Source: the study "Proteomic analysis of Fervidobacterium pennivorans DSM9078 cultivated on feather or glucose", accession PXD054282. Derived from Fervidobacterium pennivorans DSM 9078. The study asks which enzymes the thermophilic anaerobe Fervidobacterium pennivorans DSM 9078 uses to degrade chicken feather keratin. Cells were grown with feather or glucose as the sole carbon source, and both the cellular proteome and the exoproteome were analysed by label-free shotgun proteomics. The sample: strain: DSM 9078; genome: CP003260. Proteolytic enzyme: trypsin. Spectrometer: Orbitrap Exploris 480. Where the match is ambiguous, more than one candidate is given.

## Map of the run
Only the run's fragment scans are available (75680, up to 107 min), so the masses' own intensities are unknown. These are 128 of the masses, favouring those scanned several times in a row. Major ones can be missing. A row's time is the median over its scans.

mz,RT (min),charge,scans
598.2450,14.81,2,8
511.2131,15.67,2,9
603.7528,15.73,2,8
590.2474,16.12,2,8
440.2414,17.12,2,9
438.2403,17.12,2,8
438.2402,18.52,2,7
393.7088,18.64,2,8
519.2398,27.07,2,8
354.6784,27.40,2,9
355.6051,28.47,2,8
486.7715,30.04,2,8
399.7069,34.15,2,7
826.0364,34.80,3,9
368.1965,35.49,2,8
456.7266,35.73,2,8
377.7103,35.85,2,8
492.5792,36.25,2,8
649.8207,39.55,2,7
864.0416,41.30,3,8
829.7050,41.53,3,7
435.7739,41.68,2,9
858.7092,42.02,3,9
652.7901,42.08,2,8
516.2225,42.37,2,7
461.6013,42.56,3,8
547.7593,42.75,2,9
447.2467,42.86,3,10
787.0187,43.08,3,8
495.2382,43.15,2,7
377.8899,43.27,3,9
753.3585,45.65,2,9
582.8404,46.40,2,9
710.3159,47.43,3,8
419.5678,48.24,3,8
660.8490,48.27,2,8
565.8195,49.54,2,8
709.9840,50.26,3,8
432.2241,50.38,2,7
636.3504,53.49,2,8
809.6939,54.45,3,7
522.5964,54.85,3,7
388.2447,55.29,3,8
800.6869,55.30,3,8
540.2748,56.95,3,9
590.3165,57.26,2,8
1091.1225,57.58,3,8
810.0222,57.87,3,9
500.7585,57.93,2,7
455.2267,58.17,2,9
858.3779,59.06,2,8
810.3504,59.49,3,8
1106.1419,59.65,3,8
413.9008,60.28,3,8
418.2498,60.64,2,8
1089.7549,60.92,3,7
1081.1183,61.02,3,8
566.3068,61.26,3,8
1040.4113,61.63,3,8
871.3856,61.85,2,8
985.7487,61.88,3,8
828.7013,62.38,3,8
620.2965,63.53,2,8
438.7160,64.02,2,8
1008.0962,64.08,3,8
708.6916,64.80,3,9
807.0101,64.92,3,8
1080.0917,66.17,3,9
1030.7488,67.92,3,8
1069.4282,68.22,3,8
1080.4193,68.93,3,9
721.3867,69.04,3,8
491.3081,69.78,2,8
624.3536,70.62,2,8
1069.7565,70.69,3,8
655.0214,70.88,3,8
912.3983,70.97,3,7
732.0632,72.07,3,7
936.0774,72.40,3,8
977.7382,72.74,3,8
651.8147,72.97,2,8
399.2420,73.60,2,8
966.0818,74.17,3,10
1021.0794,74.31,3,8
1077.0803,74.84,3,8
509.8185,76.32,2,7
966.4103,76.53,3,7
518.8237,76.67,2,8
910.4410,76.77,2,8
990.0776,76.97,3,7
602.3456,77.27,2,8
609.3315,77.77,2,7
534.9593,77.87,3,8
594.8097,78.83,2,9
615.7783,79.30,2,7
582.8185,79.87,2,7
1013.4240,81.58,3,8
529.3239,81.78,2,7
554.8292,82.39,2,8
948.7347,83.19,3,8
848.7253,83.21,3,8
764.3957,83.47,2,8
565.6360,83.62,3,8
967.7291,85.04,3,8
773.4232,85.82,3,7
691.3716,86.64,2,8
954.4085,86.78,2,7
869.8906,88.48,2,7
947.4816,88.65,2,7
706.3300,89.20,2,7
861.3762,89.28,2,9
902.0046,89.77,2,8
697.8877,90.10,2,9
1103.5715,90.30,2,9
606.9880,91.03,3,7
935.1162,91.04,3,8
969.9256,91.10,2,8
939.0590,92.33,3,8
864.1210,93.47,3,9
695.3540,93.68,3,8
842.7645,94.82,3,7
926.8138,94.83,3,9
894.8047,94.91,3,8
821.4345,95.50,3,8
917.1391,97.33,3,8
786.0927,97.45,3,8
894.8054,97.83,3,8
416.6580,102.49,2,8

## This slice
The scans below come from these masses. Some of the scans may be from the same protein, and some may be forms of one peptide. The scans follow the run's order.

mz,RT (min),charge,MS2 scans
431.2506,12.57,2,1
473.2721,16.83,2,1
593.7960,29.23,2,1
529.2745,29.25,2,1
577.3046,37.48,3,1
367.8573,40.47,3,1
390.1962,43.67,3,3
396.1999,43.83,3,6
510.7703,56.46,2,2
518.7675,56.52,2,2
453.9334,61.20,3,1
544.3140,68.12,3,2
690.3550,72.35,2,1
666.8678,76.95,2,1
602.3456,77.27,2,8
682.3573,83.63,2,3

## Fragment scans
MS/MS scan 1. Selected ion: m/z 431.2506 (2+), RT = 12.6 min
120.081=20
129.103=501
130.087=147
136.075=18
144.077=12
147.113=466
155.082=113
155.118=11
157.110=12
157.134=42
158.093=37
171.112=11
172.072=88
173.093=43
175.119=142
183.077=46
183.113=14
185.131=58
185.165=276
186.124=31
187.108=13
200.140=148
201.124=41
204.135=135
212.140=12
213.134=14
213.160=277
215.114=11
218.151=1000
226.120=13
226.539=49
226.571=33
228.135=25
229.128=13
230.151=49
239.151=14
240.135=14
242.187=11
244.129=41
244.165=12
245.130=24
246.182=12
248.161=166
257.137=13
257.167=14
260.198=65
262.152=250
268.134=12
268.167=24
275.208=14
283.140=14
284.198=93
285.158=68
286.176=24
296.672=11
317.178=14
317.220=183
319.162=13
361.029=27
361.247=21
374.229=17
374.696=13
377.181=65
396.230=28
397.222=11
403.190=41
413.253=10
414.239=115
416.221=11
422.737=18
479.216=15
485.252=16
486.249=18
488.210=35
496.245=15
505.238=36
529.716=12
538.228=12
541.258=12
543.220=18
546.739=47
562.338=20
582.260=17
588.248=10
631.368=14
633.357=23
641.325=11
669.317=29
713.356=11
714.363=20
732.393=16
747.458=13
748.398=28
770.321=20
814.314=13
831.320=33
Likeliest peptide: NGKWTKK (prob. 0.75)
Source protein: Phosphoglycerate dehydrogenase-like oxidoreductase (Ferpe_0341, H9UAD9), if the peptide is right
Fragment assignments: 147.113: y1 +K, 275.208: y2 +K, 562.338: y4 +WT, 747.458: y6 +GK, 374.229: y6(2+), 172.072: b2 +NG, 486.249: b4 +KW, 129.103: y1-H2O, 130.087: y1-NH3, 283.140: b3-NH3, 144.077: a2, 422.737: prec-NH3(2+)

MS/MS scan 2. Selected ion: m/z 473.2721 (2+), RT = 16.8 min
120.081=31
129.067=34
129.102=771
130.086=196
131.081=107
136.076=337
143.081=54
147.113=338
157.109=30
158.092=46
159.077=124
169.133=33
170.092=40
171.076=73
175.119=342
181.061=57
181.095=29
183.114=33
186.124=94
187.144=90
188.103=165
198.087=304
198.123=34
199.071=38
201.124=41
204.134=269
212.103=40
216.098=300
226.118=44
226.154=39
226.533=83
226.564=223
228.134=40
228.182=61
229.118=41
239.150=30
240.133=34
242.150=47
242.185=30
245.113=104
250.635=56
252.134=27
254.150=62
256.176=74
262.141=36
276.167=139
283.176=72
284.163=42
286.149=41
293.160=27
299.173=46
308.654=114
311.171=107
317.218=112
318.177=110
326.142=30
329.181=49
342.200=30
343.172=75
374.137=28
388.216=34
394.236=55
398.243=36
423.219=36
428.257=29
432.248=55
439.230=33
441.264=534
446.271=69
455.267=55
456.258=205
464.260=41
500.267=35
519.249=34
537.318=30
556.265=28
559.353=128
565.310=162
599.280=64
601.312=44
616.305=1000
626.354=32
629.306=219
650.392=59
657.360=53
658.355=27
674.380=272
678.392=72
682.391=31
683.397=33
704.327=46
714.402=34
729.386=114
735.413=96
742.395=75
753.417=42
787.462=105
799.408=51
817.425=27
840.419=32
Likeliest peptide: GTIDLKNGK (prob. 0.99)
Source protein: Phosphoglycerate dehydrogenase-like oxidoreductase (Ferpe_0341, H9UAD9)
Fragment assignments: 147.113: y1 +K, 204.134: y2 +G, 318.177: y3 +N, 446.271: y4 +K, 559.353: y5 +L, 674.380: y6 +D, 787.462: y7 +I, 394.236: y7(2+), 159.077: b2 +GT, 500.267: b5 +IDL, 742.395: b7 +KN, 129.102: y1-H2O, 130.086: y1-NH3, 186.124: y2-H2O, 657.360: y6-NH3, 329.181: y6-NH3(2+), 254.150: b3-H2O, 131.081: a2, 464.260: prec-H2O(2+), 342.200: int. IDL

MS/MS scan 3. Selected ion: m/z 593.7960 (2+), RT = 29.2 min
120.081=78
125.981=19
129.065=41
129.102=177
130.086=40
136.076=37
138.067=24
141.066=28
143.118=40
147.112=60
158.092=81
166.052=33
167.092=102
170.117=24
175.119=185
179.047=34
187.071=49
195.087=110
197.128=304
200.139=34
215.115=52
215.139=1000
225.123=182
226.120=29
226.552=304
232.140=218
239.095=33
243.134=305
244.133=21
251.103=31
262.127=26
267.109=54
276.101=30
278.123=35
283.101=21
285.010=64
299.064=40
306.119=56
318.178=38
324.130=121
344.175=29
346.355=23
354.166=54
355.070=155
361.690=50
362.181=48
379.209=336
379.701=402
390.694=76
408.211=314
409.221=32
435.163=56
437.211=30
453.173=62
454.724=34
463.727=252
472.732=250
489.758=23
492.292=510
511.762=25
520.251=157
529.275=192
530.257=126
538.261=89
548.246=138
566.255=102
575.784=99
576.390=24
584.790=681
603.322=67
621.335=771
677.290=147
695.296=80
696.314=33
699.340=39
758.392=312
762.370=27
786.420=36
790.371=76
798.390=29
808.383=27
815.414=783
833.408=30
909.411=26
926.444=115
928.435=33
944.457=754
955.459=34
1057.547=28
Likeliest peptide: ELEGHELFGR (prob. 0.99)
Source protein: Phosphoglycerate dehydrogenase-like oxidoreductase (Ferpe_0341, H9UAD9)
Fragment assignments: 175.119: y1 +R, 232.140: y2 +G, 379.209: y3 +F, 492.292: y4 +L, 621.335: y5 +E, 758.392: y6 +H, 379.701: y6(2+), 815.414: y7 +G, 408.211: y7(2+), 944.457: y8 +E, 472.732: y8(2+), 1057.547: y9 +L, 529.275: y9(2+), 243.134: b2 +EL, 566.255: b5 +EGH, 695.296: b6 +E, 808.383: b7 +L, 955.459: b8 +F, 158.092: y1-NH3, 215.115: y2-NH3, 362.181: y3-NH3, 603.322: y5-H2O, 798.390: y7-NH3, 926.444: y8-H2O, 463.727: y8-H2O(2+), 225.123: b2-H2O, 354.166: b3-H2O, 548.246: b5-H2O, 677.290: b6-H2O, 790.371: b7-H2O, 215.139: a2, 538.261: a5, 584.790: prec-H2O(2+), 167.092: int. GH-CO, 187.071: int. EG, 195.087: int. GH, 267.109: int. HE, 306.119: int. EGH-H2O, 324.130: int. EGH, 437.211: int. LEGH, 453.173: int. EGHE, 120.081: F immonium

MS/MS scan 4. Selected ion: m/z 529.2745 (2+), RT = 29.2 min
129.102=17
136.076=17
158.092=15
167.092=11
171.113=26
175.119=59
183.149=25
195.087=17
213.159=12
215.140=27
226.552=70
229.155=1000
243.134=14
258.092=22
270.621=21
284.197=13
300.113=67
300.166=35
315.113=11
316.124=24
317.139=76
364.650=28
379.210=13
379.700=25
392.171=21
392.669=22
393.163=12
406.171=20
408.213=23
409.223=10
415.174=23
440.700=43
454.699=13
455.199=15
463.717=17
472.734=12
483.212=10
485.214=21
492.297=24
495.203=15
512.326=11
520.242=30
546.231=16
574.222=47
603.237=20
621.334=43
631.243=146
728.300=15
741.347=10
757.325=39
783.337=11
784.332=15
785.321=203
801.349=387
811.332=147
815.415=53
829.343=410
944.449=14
Compared with scan 3, the neutral mass is about 129.04 Da lighter. The peaks in common include scan 3's y3, y4, y5, y6(2+), y7, y7(2+), y8 and y8(2+).
Likeliest peptide: LEGHELFGR (prob. 0.90)
Source protein: Phosphoglycerate dehydrogenase-like oxidoreductase (Ferpe_0341, H9UAD9)
Fragment assignments: 175.119: y1 +R, 379.210: y3 +FG, 492.297: y4 +L, 621.334: y5 +E, 379.700: y6(2+) +H, 815.415: y7 +G, 408.213: y7(2+), 944.449: y8 +E, 472.734: y8(2+), 243.134: b2 +LE, 158.092: y1-NH3, 215.140: a2

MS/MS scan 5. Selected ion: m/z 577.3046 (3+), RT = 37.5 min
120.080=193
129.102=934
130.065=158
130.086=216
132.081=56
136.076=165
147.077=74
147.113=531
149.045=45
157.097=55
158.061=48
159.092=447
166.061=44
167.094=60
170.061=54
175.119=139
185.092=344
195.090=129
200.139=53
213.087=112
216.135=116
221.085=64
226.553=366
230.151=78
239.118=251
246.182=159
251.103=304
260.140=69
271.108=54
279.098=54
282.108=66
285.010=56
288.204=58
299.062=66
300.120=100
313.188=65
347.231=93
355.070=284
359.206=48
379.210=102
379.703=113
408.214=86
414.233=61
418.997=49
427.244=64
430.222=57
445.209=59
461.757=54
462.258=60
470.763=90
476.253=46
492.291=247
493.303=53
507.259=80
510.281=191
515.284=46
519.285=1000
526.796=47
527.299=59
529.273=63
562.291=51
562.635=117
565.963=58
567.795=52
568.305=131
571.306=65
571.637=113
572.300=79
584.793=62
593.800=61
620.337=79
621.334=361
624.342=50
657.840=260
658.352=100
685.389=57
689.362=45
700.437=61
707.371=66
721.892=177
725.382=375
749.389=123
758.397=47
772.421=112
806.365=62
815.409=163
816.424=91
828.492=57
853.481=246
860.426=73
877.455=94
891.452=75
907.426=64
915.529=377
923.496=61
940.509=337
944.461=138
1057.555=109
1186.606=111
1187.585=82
Compared with scan 3, this peptide measures about 543.31 Da heavier. Shared peaks include that scan's y5, y6, y6(2+), y7, y7(2+), y8, y9 and y9(2+).
Likeliest peptide: WTKKELEGHELFGR (prob. 0.99)
Source protein: Phosphoglycerate dehydrogenase-like oxidoreductase (Ferpe_0341, H9UAD9)
Fragment assignments: 175.119: y1 +R, 379.210: y3 +FG, 492.291: y4 +L, 621.334: y5 +E, 758.397: y6 +H, 379.703: y6(2+), 815.409: y7 +G, 408.214: y7(2+), 944.461: y8 +E, 1057.555: y9 +L, 529.273: y9(2+), 1186.606: y10 +E, 593.800: y10(2+), 657.840: y11(2+) +K, 721.892: y12(2+) +K, 772.421: y13(2+) +T, 515.284: y13(3+), 584.793: y10-H2O(2+), 527.299: b4-NH3, 260.140: a2, 571.306: prec-H2O(3+), 571.637: prec-NH3(3+), 120.080: F immonium, 159.092: W immonium

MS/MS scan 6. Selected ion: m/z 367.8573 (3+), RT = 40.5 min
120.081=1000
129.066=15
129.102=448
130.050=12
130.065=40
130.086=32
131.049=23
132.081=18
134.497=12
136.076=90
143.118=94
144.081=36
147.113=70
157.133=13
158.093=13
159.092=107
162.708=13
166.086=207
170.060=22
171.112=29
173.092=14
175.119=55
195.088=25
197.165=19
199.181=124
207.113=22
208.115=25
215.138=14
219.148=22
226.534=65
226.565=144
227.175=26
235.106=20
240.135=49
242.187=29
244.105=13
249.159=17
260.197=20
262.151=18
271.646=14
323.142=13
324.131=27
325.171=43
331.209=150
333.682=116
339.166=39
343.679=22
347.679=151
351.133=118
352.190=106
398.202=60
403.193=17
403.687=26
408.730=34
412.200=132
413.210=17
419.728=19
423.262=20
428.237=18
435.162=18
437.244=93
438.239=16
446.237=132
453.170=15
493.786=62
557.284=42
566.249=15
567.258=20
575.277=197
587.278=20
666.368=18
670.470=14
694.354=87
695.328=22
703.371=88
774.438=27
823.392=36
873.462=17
Likeliest peptide: KELEGHELF (prob. 0.90)
Source protein: Phosphoglycerate dehydrogenase-like oxidoreductase (Ferpe_0341, H9UAD9)
Fragment assignments: 166.086: y1 +F, 694.354: b6, 347.679: b6(2+), 823.392: b7 +E, 412.200: b7(2+), 240.135: b2-H2O, 339.166: b6-NH3(2+), 403.193: b7-H2O(2+), 403.687: b7-NH3(2+), 324.131: int. EGH, 453.170: int. EGHE, 120.081: F immonium

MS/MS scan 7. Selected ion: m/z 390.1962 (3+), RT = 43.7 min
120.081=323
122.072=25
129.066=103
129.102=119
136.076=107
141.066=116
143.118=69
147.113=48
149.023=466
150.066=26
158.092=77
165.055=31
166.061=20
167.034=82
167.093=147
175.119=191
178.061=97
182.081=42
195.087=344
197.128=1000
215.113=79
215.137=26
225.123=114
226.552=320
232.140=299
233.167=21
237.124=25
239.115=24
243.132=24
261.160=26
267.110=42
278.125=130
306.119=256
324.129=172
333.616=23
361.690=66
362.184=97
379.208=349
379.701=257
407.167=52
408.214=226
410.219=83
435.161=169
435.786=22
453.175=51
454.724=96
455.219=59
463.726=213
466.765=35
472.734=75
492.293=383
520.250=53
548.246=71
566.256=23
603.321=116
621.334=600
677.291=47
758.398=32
Compared with scan 3, the neutral mass is about 18.01 Da lighter. The peaks in common include that scan's y1, y2, y3, y4, y5, y6, y6(2+) and y7(2+). Shifted by that mass, divided by the ion's charge: scan 3's b5 to 548.246, b6 to 677.291, y8(2+) to 463.726.
Likeliest peptide: ELE(-h2o)GHELFGR (prob. 0.75); or E(-h2o)LEGHELFGR (prob. 0.15)
The site of the modification is ambiguous.
Source protein: Phosphoglycerate dehydrogenase-like oxidoreductase (Ferpe_0341, H9UAD9)
Fragment assignments, taking the likeliest candidate: 175.119: y1 +R, 232.140: y2 +G, 379.208: y3 +F, 492.293: y4 +L, 621.334: y5 +E, 758.398: y6 +H, 379.701: y6(2+), 408.214: y7(2+) +G, 463.726: y8(2+) +E(-h2o), 243.132: b2 +EL, 548.246: b5 +E(-h2o)GH, 677.291: b6 +E, 158.092: y1-NH3, 215.113: y2-NH3, 362.184: y3-NH3, 603.321: y5-H2O, 454.724: y8-H2O(2+), 455.219: y8-NH3(2+), 225.123: b2-H2O, 215.137: a2, 520.250: a5, 167.093: int. GH-CO, 195.087: int. GH, 239.115: int. HE-CO, 261.160: int. LF, 267.110: int. HE, 306.119: int. E(-h2o)GH, 324.129: int. GHE, 435.161: int. E(-h2o)GHE, 120.081: F immonium

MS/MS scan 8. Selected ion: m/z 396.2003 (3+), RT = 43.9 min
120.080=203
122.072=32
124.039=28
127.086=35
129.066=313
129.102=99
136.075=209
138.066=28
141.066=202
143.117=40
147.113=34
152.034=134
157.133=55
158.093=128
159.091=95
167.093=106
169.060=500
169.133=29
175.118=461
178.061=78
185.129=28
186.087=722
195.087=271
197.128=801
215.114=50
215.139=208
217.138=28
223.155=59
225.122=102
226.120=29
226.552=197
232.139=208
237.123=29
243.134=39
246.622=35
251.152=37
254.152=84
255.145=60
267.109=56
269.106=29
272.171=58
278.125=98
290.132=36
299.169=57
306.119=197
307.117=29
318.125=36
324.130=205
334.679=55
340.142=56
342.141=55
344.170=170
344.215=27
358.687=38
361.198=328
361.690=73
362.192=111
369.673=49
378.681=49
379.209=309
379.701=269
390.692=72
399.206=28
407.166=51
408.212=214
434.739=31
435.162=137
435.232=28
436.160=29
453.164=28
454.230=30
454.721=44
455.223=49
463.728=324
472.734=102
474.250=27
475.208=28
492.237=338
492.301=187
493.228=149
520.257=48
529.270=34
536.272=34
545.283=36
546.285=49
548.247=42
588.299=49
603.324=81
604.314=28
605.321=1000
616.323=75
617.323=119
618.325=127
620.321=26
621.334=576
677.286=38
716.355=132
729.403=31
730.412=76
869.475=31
The same neutral mass as scan 3, in a different charge state, but 15 min later. The peaks in common include that scan's y1, y2, y3, y5, y6(2+), y7(2+), y8(2+) and y9(2+).
Likeliest peptide: ELEGHELFGR (prob. 0.99)
Source protein: Phosphoglycerate dehydrogenase-like oxidoreductase (Ferpe_0341, H9UAD9)
Fragment assignments: 175.118: y1 +R, 232.139: y2 +G, 379.209: y3 +F, 621.334: y5 +EL, 379.701: y6(2+) +H, 408.212: y7(2+) +G, 472.734: y8(2+) +E, 529.270: y9(2+) +L, 243.134: b2 +EL, 158.093: y1-NH3, 215.114: y2-NH3, 361.198: y3-H2O, 603.324: y5-H2O, 604.314: y5-NH3, 399.206: y7-H2O(2+), 463.728: y8-H2O(2+), 225.122: b2-H2O, 548.247: b5-H2O, 677.286: b6-H2O, 215.139: a2, 306.119: int. EGH-H2O, 324.130: int. EGH, 120.080: F immonium

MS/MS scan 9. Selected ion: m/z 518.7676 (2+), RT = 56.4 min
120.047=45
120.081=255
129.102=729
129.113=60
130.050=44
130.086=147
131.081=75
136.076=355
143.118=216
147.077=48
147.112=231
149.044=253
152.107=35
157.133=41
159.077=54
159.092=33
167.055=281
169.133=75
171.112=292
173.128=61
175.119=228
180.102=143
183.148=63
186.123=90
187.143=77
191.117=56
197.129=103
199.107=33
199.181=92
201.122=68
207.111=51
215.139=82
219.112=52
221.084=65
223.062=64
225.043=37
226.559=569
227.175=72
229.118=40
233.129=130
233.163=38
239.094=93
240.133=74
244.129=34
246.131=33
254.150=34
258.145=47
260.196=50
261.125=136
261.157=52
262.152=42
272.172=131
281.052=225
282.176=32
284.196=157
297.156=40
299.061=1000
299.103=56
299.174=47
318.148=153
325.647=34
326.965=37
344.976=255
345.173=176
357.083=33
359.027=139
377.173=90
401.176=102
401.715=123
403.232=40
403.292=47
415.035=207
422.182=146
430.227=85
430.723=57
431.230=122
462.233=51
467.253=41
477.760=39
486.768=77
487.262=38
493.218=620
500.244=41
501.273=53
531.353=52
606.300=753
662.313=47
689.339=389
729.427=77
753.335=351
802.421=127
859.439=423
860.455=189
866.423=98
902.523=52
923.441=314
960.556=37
Likeliest peptide: IGLM(ox)IAC(cam)SR (prob. 0.99)
Source protein: Phosphoglycerate dehydrogenase-like oxidoreductase (Ferpe_0341, H9UAD9)
Fragment assignments: 175.119: y1 +R, 262.152: y2 +S, 422.182: y3 +C(cam), 493.218: y4 +A, 606.300: y5 +I, 753.335: y6 +M(ox), 377.173: y6(2+), 866.423: y7 +L, 923.441: y8 +G, 171.112: b2 +IG, 284.196: b3 +L, 431.230: b4 +M(ox), 689.339: y6-CH4SO, 345.173: y6-CH4SO(2+), 802.421: y7-CH4SO, 859.439: y8-CH4SO, 143.118: a2, 486.768: prec-CH4SO(2+), 318.148: int. GLM(ox), 129.113: R immonium

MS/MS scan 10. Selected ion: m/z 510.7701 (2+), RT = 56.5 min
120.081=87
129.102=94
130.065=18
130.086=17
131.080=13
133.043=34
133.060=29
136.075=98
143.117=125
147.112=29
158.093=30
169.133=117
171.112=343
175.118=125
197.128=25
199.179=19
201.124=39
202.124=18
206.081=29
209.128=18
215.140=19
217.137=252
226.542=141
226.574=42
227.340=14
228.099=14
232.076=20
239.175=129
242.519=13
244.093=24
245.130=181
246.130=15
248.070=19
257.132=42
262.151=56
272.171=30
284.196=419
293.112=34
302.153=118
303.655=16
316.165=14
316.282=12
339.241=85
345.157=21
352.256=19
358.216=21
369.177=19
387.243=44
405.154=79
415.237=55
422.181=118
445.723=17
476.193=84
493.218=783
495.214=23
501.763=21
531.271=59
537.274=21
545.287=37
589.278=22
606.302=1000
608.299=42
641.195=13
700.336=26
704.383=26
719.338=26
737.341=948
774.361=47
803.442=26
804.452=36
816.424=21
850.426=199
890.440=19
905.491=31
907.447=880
Compared with scan 9, the neutral mass is about 16.00 Da lighter. Recurring here: that scan's b2, b3, y1, y2, y3, y4 and y5. Moved by the same mass, divided by the ion's charge: scan 9's b4 to 415.237, y6 to 737.341, y6(2+) to 369.177, y7 to 850.426, y8 to 907.447.
Likeliest peptide: IGLMIAC(cam)SR (prob. 0.99)
Source protein: Phosphoglycerate dehydrogenase-like oxidoreductase (Ferpe_0341, H9UAD9)
Fragment assignments: 175.118: y1 +R, 262.151: y2 +S, 422.181: y3 +C(cam), 493.218: y4 +A, 606.302: y5 +I, 303.655: y5(2+), 737.341: y6 +M, 369.177: y6(2+), 850.426: y7 +L, 907.447: y8 +G, 171.112: b2 +IG, 284.196: b3 +L, 415.237: b4 +M, 158.093: y1-NH3, 405.154: y3-NH3, 476.193: y4-NH3, 589.278: y5-NH3, 719.338: y6-H2O, 143.117: a2, 387.243: a4, 501.763: prec-H2O(2+), 217.137: int. LM-CO, 232.076: int. AC(cam), 245.130: int. LM, 248.070: int. C(cam)S, 302.153: int. GLM, 345.157: int. IAC(cam), 358.216: int. LMI, 133.043: C(cam) immonium

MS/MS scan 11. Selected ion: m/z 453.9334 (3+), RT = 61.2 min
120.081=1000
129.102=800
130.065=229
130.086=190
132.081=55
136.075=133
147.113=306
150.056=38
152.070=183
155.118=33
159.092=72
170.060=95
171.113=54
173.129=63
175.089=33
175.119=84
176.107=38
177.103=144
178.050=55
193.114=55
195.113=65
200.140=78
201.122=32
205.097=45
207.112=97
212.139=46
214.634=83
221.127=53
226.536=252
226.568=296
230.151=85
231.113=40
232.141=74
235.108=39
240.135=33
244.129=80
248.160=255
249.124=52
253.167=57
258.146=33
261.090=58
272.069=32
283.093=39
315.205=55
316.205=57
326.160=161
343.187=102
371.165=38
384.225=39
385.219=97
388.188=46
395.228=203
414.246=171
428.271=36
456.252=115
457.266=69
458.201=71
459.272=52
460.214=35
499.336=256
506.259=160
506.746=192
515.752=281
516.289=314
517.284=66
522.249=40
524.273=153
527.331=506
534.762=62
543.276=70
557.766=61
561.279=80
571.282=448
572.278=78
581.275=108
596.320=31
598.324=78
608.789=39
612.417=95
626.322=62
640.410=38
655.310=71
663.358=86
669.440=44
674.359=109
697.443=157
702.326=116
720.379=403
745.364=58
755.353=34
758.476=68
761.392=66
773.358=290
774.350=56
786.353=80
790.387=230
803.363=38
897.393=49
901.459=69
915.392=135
Likeliest peptide: RTVGIIGFGNIGR (prob. 0.99)
Source protein: Phosphoglycerate dehydrogenase-like oxidoreductase (Ferpe_0341, H9UAD9)
Fragment assignments: 175.119: y1 +R, 232.141: y2 +G, 459.272: y4 +NI, 516.289: y5 +G, 663.358: y6 +F, 720.379: y7 +G, 414.246: b4, 527.331: b5 +I, 640.410: b6 +I, 499.336: a5, 612.417: a6, 240.135: int. TVG-H2O, 258.146: int. TVG, 120.081: F immonium

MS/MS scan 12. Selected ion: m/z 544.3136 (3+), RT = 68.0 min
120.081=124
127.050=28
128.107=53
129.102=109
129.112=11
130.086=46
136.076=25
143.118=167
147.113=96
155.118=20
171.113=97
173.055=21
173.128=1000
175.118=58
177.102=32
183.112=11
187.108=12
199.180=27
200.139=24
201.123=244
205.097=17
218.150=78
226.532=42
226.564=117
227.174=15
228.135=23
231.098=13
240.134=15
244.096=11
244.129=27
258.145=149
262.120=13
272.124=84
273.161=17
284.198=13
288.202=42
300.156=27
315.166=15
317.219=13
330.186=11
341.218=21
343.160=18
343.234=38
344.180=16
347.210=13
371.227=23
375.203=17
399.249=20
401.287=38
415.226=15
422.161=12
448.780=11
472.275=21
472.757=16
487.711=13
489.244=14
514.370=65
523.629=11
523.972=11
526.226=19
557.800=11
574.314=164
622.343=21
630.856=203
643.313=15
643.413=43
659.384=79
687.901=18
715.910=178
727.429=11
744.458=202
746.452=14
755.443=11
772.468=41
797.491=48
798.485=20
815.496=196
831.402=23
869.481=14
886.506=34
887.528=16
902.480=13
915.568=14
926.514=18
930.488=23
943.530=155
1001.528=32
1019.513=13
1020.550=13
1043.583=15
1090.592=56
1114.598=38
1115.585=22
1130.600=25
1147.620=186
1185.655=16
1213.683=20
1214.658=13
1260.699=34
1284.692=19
Likeliest peptide: TVGIIGFGNIGREVAK (prob. 0.99)
Source protein: Phosphoglycerate dehydrogenase-like oxidoreductase (Ferpe_0341, H9UAD9)
Fragment assignments: 147.113: y1 +K, 218.150: y2 +A, 317.219: y3 +V, 659.384: y6 +GRE, 772.468: y7 +I, 886.506: y8 +N, 943.530: y9 +G, 1090.592: y10 +F, 1147.620: y11 +G, 574.314: y11(2+), 1260.699: y12 +I, 630.856: y12(2+), 715.910: y14(2+) +GI, 201.123: b2 +TV, 258.145: b3 +G, 371.227: b4 +I, 129.102: y1-H2O, 130.086: y1-NH3, 200.139: y2-H2O, 755.443: y7-NH3, 869.481: y8-NH3, 1130.600: y11-NH3, 622.343: y12-NH3(2+), 183.112: b2-H2O, 240.134: b3-H2O, 173.128: a2, 343.234: a4, 143.118: int. GI-CO, 171.113: int. GI, 177.102: int. GF-CO, 199.180: int. II-CO, 205.097: int. GF, 227.174: int. II, 228.135: int. NI, 262.120: int. GFG, 284.198: int. GII, 300.156: int. EVA, 341.218: int. GIIG, 375.203: int. IGFG, 120.081: F immonium, 129.112: R immonium

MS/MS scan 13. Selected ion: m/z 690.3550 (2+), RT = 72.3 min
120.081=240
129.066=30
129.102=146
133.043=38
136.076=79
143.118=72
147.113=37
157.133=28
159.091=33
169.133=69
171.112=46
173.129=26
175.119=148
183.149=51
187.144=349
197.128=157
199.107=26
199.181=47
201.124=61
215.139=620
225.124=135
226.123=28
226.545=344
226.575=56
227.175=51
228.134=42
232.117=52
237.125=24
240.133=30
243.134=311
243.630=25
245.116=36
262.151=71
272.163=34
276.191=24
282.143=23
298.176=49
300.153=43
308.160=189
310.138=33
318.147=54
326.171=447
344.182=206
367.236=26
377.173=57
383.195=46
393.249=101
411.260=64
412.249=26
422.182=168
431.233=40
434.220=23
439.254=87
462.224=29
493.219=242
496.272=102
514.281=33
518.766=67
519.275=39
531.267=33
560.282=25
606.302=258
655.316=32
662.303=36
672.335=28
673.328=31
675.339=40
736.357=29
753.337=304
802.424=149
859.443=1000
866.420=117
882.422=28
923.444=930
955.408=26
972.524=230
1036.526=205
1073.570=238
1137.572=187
Relative to scan 9, this peptide measures about 343.17 Da heavier. The peaks in common include scan 9's y2, y3, y4, y5, y6, y6(2+), y7 and y8. Moved by the same mass: scan 9's b2 to 514.281 (b5 here).
Likeliest peptide: ELTIGLM(ox)IAC(cam)SR (prob. 0.99)
Source protein: Phosphoglycerate dehydrogenase-like oxidoreductase (Ferpe_0341, H9UAD9)
Fragment assignments: 175.119: y1 +R, 262.151: y2 +S, 422.182: y3 +C(cam), 493.219: y4 +A, 606.302: y5 +I, 753.337: y6 +M(ox), 377.173: y6(2+), 866.420: y7 +L, 923.444: y8 +G, 462.224: y8(2+), 1036.526: y9 +I, 518.766: y9(2+), 1137.572: y10 +T, 243.134: b2 +EL, 344.182: b3 +T, 514.281: b5 +IG, 802.424: y7-CH4SO, 859.443: y8-CH4SO, 972.524: y9-CH4SO, 1073.570: y10-CH4SO, 560.282: y10-H2O(2+), 225.124: b2-H2O, 326.171: b3-H2O, 439.254: b4-H2O, 496.272: b5-H2O, 215.139: a2, 143.118: int. IG-CO, 171.112: int. IG, 272.163: int. TIG, 318.147: int. GLM(ox), 431.233: int. IGLM(ox), 133.043: C(cam) immonium

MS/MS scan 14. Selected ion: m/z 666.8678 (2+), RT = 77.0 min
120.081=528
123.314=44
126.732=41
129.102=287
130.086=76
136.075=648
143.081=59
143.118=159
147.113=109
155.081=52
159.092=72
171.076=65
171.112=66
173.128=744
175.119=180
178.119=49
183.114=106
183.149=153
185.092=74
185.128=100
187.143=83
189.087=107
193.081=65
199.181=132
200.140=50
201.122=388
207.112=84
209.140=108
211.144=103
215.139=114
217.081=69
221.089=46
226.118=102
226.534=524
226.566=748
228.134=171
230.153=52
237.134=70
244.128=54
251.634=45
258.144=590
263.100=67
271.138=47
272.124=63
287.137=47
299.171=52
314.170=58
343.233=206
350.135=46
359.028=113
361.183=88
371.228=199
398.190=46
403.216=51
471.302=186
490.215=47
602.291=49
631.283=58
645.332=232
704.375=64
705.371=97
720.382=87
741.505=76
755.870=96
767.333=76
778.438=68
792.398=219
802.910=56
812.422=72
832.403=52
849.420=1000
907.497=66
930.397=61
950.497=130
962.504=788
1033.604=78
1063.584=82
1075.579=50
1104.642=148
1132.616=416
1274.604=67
Compared with scan 12, this peptide measures about 298.20 Da lighter. The peaks in common include that scan's b2, b3 and b4. Shifted by that mass: scan 12's y6 to 361.183 (y3 here), y9 to 645.332 (y6 here), y10 to 792.398 (y7 here), y11 to 849.420 (y8 here), y12 to 962.504 (y9 here).
Likeliest peptide: TVGIIGFGNIGRE (prob. 0.99)
Source protein: Phosphoglycerate dehydrogenase-like oxidoreductase (Ferpe_0341, H9UAD9)
Fragment assignments: 361.183: y3 +GRE, 645.332: y6 +GNI, 792.398: y7 +F, 849.420: y8 +G, 962.504: y9 +I, 1075.579: y10 +I, 1132.616: y11 +G, 201.122: b2 +TV, 258.144: b3 +G, 371.228: b4 +I, 287.137: y2-NH3, 832.403: y8-NH3, 183.114: b2-H2O, 173.128: a2, 230.153: a3, 343.233: a4, 143.118: int. GI-CO, 171.112: int. GI, 200.140: int. NI-CO, 228.134: int. NI, 120.081: F immonium

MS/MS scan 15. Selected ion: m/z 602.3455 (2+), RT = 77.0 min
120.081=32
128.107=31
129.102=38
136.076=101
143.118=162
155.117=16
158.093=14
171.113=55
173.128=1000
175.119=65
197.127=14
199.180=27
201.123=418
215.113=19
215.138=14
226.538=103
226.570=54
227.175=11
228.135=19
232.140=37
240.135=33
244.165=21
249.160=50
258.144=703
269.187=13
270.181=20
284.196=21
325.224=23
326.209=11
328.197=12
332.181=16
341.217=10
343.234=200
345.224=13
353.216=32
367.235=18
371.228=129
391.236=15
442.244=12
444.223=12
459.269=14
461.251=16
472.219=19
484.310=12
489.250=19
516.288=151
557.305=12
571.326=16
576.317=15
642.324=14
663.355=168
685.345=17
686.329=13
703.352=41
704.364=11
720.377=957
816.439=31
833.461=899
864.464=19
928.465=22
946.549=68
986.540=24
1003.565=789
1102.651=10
Compared with scan 14, this peptide measures about 129.04 Da lighter. Shared peaks include that scan's b2, b3 and b4. Moved by the same mass: that scan's y3 to 232.140 (y2 here), y6 to 516.288 (y5 here), y7 to 663.355 (y6 here), y8 to 720.377 (y7 here), y9 to 833.461 (y8 here).
Likeliest peptide: TVGIIGFGNIGR (prob. 0.99)
Source protein: Phosphoglycerate dehydrogenase-like oxidoreductase (Ferpe_0341, H9UAD9)
Fragment assignments: 175.119: y1 +R, 232.140: y2 +G, 345.224: y3 +I, 459.269: y4 +N, 516.288: y5 +G, 663.355: y6 +F, 332.181: y6(2+), 720.377: y7 +G, 833.461: y8 +I, 946.549: y9 +I, 1003.565: y10 +G, 201.123: b2 +TV, 258.144: b3 +G, 371.228: b4 +I, 484.310: b5 +I, 158.093: y1-NH3, 215.113: y2-NH3, 328.197: y3-NH3, 442.244: y4-NH3, 703.352: y7-NH3, 816.439: y8-NH3, 986.540: y10-NH3, 240.135: b3-H2O, 353.216: b4-H2O, 173.128: a2, 343.234: a4, 143.118: int. GI-CO, 171.113: int. GI, 199.180: int. II-CO, 227.175: int. II, 228.135: int. NI, 270.181: int. VGI, 284.196: int. GII, 341.217: int. GIIG, 120.081: F immonium

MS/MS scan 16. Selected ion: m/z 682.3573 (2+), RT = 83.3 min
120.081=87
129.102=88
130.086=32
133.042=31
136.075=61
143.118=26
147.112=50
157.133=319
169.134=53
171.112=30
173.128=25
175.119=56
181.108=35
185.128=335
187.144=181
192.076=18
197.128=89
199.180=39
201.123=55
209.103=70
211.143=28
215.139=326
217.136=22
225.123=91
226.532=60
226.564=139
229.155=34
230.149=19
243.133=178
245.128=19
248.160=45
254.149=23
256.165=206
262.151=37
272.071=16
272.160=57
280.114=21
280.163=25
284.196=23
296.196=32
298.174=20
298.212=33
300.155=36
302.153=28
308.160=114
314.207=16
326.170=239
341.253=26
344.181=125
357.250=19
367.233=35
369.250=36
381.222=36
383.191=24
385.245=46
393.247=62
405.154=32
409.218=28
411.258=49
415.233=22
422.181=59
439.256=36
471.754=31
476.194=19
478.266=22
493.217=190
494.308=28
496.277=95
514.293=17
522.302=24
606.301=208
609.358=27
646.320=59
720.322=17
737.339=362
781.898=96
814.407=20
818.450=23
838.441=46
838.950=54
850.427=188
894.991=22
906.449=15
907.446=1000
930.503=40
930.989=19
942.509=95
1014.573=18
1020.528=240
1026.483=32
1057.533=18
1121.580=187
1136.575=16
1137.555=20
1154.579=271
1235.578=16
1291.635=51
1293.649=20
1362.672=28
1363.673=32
Compared with scan 13, the neutral mass is about 16.00 Da lighter. Shared peaks include scan 13's b2, b3, y1, y2, y3, y4 and y5. Moved by the same mass: that scan's y6 to 737.339, y7 to 850.427, y8 to 907.446, y9 to 1020.528, y10 to 1121.580.
Likeliest peptide: ELTIGLMIAC(cam)SR (prob. 0.99)
Source protein: Phosphoglycerate dehydrogenase-like oxidoreductase (Ferpe_0341, H9UAD9)
Fragment assignments: 175.119: y1 +R, 262.151: y2 +S, 422.181: y3 +C(cam), 493.217: y4 +A, 606.301: y5 +I, 737.339: y6 +M, 850.427: y7 +L, 907.446: y8 +G, 1020.528: y9 +I, 1121.580: y10 +T, 243.133: b2 +EL, 344.181: b3 +T, 405.154: y3-NH3, 476.194: y4-NH3, 720.322: y6-NH3, 225.123: b2-H2O, 326.170: b3-H2O, 439.256: b4-H2O, 496.277: b5-H2O, 609.358: b6-H2O, 215.139: a2, 143.118: int. IG-CO, 157.133: int. IA-CO, 171.112: int. IG, 185.128: int. IA, 254.149: int. TIG-H2O, 272.160: int. TIG, 284.196: int. IGL, 302.153: int. GLM, 385.245: int. LTIG, 133.042: C(cam) immonium

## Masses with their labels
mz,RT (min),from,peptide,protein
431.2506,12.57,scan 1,NGKWTKK (uncertain),"Phosphoglycerate dehydrogenase-like oxidoreductase (H9UAD9), if the peptide is right"
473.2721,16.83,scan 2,GTIDLKNGK,Phosphoglycerate dehydrogenase-like oxidoreductase (H9UAD9)
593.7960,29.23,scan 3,ELEGHELFGR,Phosphoglycerate dehydrogenase-like oxidoreductase (H9UAD9)
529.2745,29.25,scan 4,LEGHELFGR,Phosphoglycerate dehydrogenase-like oxidoreductase (H9UAD9)
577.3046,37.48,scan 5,WTKKELEGHELFGR,Phosphoglycerate dehydrogenase-like oxidoreductase (H9UAD9)
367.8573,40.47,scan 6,KELEGHELF,Phosphoglycerate dehydrogenase-like oxidoreductase (H9UAD9)
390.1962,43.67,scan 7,ELE(-h2o)GHELFGR (site uncertain),Phosphoglycerate dehydrogenase-like oxidoreductase (H9UAD9)
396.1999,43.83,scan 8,ELEGHELFGR,Phosphoglycerate dehydrogenase-like oxidoreductase (H9UAD9)
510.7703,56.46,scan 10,IGLMIAC(cam)SR,Phosphoglycerate dehydrogenase-like oxidoreductase (H9UAD9)
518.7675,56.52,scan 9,IGLM(ox)IAC(cam)SR,Phosphoglycerate dehydrogenase-like oxidoreductase (H9UAD9)
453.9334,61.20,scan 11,RTVGIIGFGNIGR,Phosphoglycerate dehydrogenase-like oxidoreductase (H9UAD9)
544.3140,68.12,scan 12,TVGIIGFGNIGREVAK,Phosphoglycerate dehydrogenase-like oxidoreductase (H9UAD9)
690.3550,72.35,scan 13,ELTIGLM(ox)IAC(cam)SR,Phosphoglycerate dehydrogenase-like oxidoreductase (H9UAD9)
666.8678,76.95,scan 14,TVGIIGFGNIGRE,Phosphoglycerate dehydrogenase-like oxidoreductase (H9UAD9)
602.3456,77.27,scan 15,TVGIIGFGNIGR,Phosphoglycerate dehydrogenase-like oxidoreductase (H9UAD9)
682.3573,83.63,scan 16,ELTIGLMIAC(cam)SR,Phosphoglycerate dehydrogenase-like oxidoreductase (H9UAD9)

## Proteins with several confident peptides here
- Scans 2, 3, 4, 5, 6, 7, 8, 9, 10, 11, 12, 13, 14, 15 and 16: 11 peptides of Phosphoglycerate dehydrogenase-like oxidoreductase (Ferpe_0341, H9UAD9). These scans cover residues 102-113 and 118-156 of its 302 residues. Scan 1 may belong here too.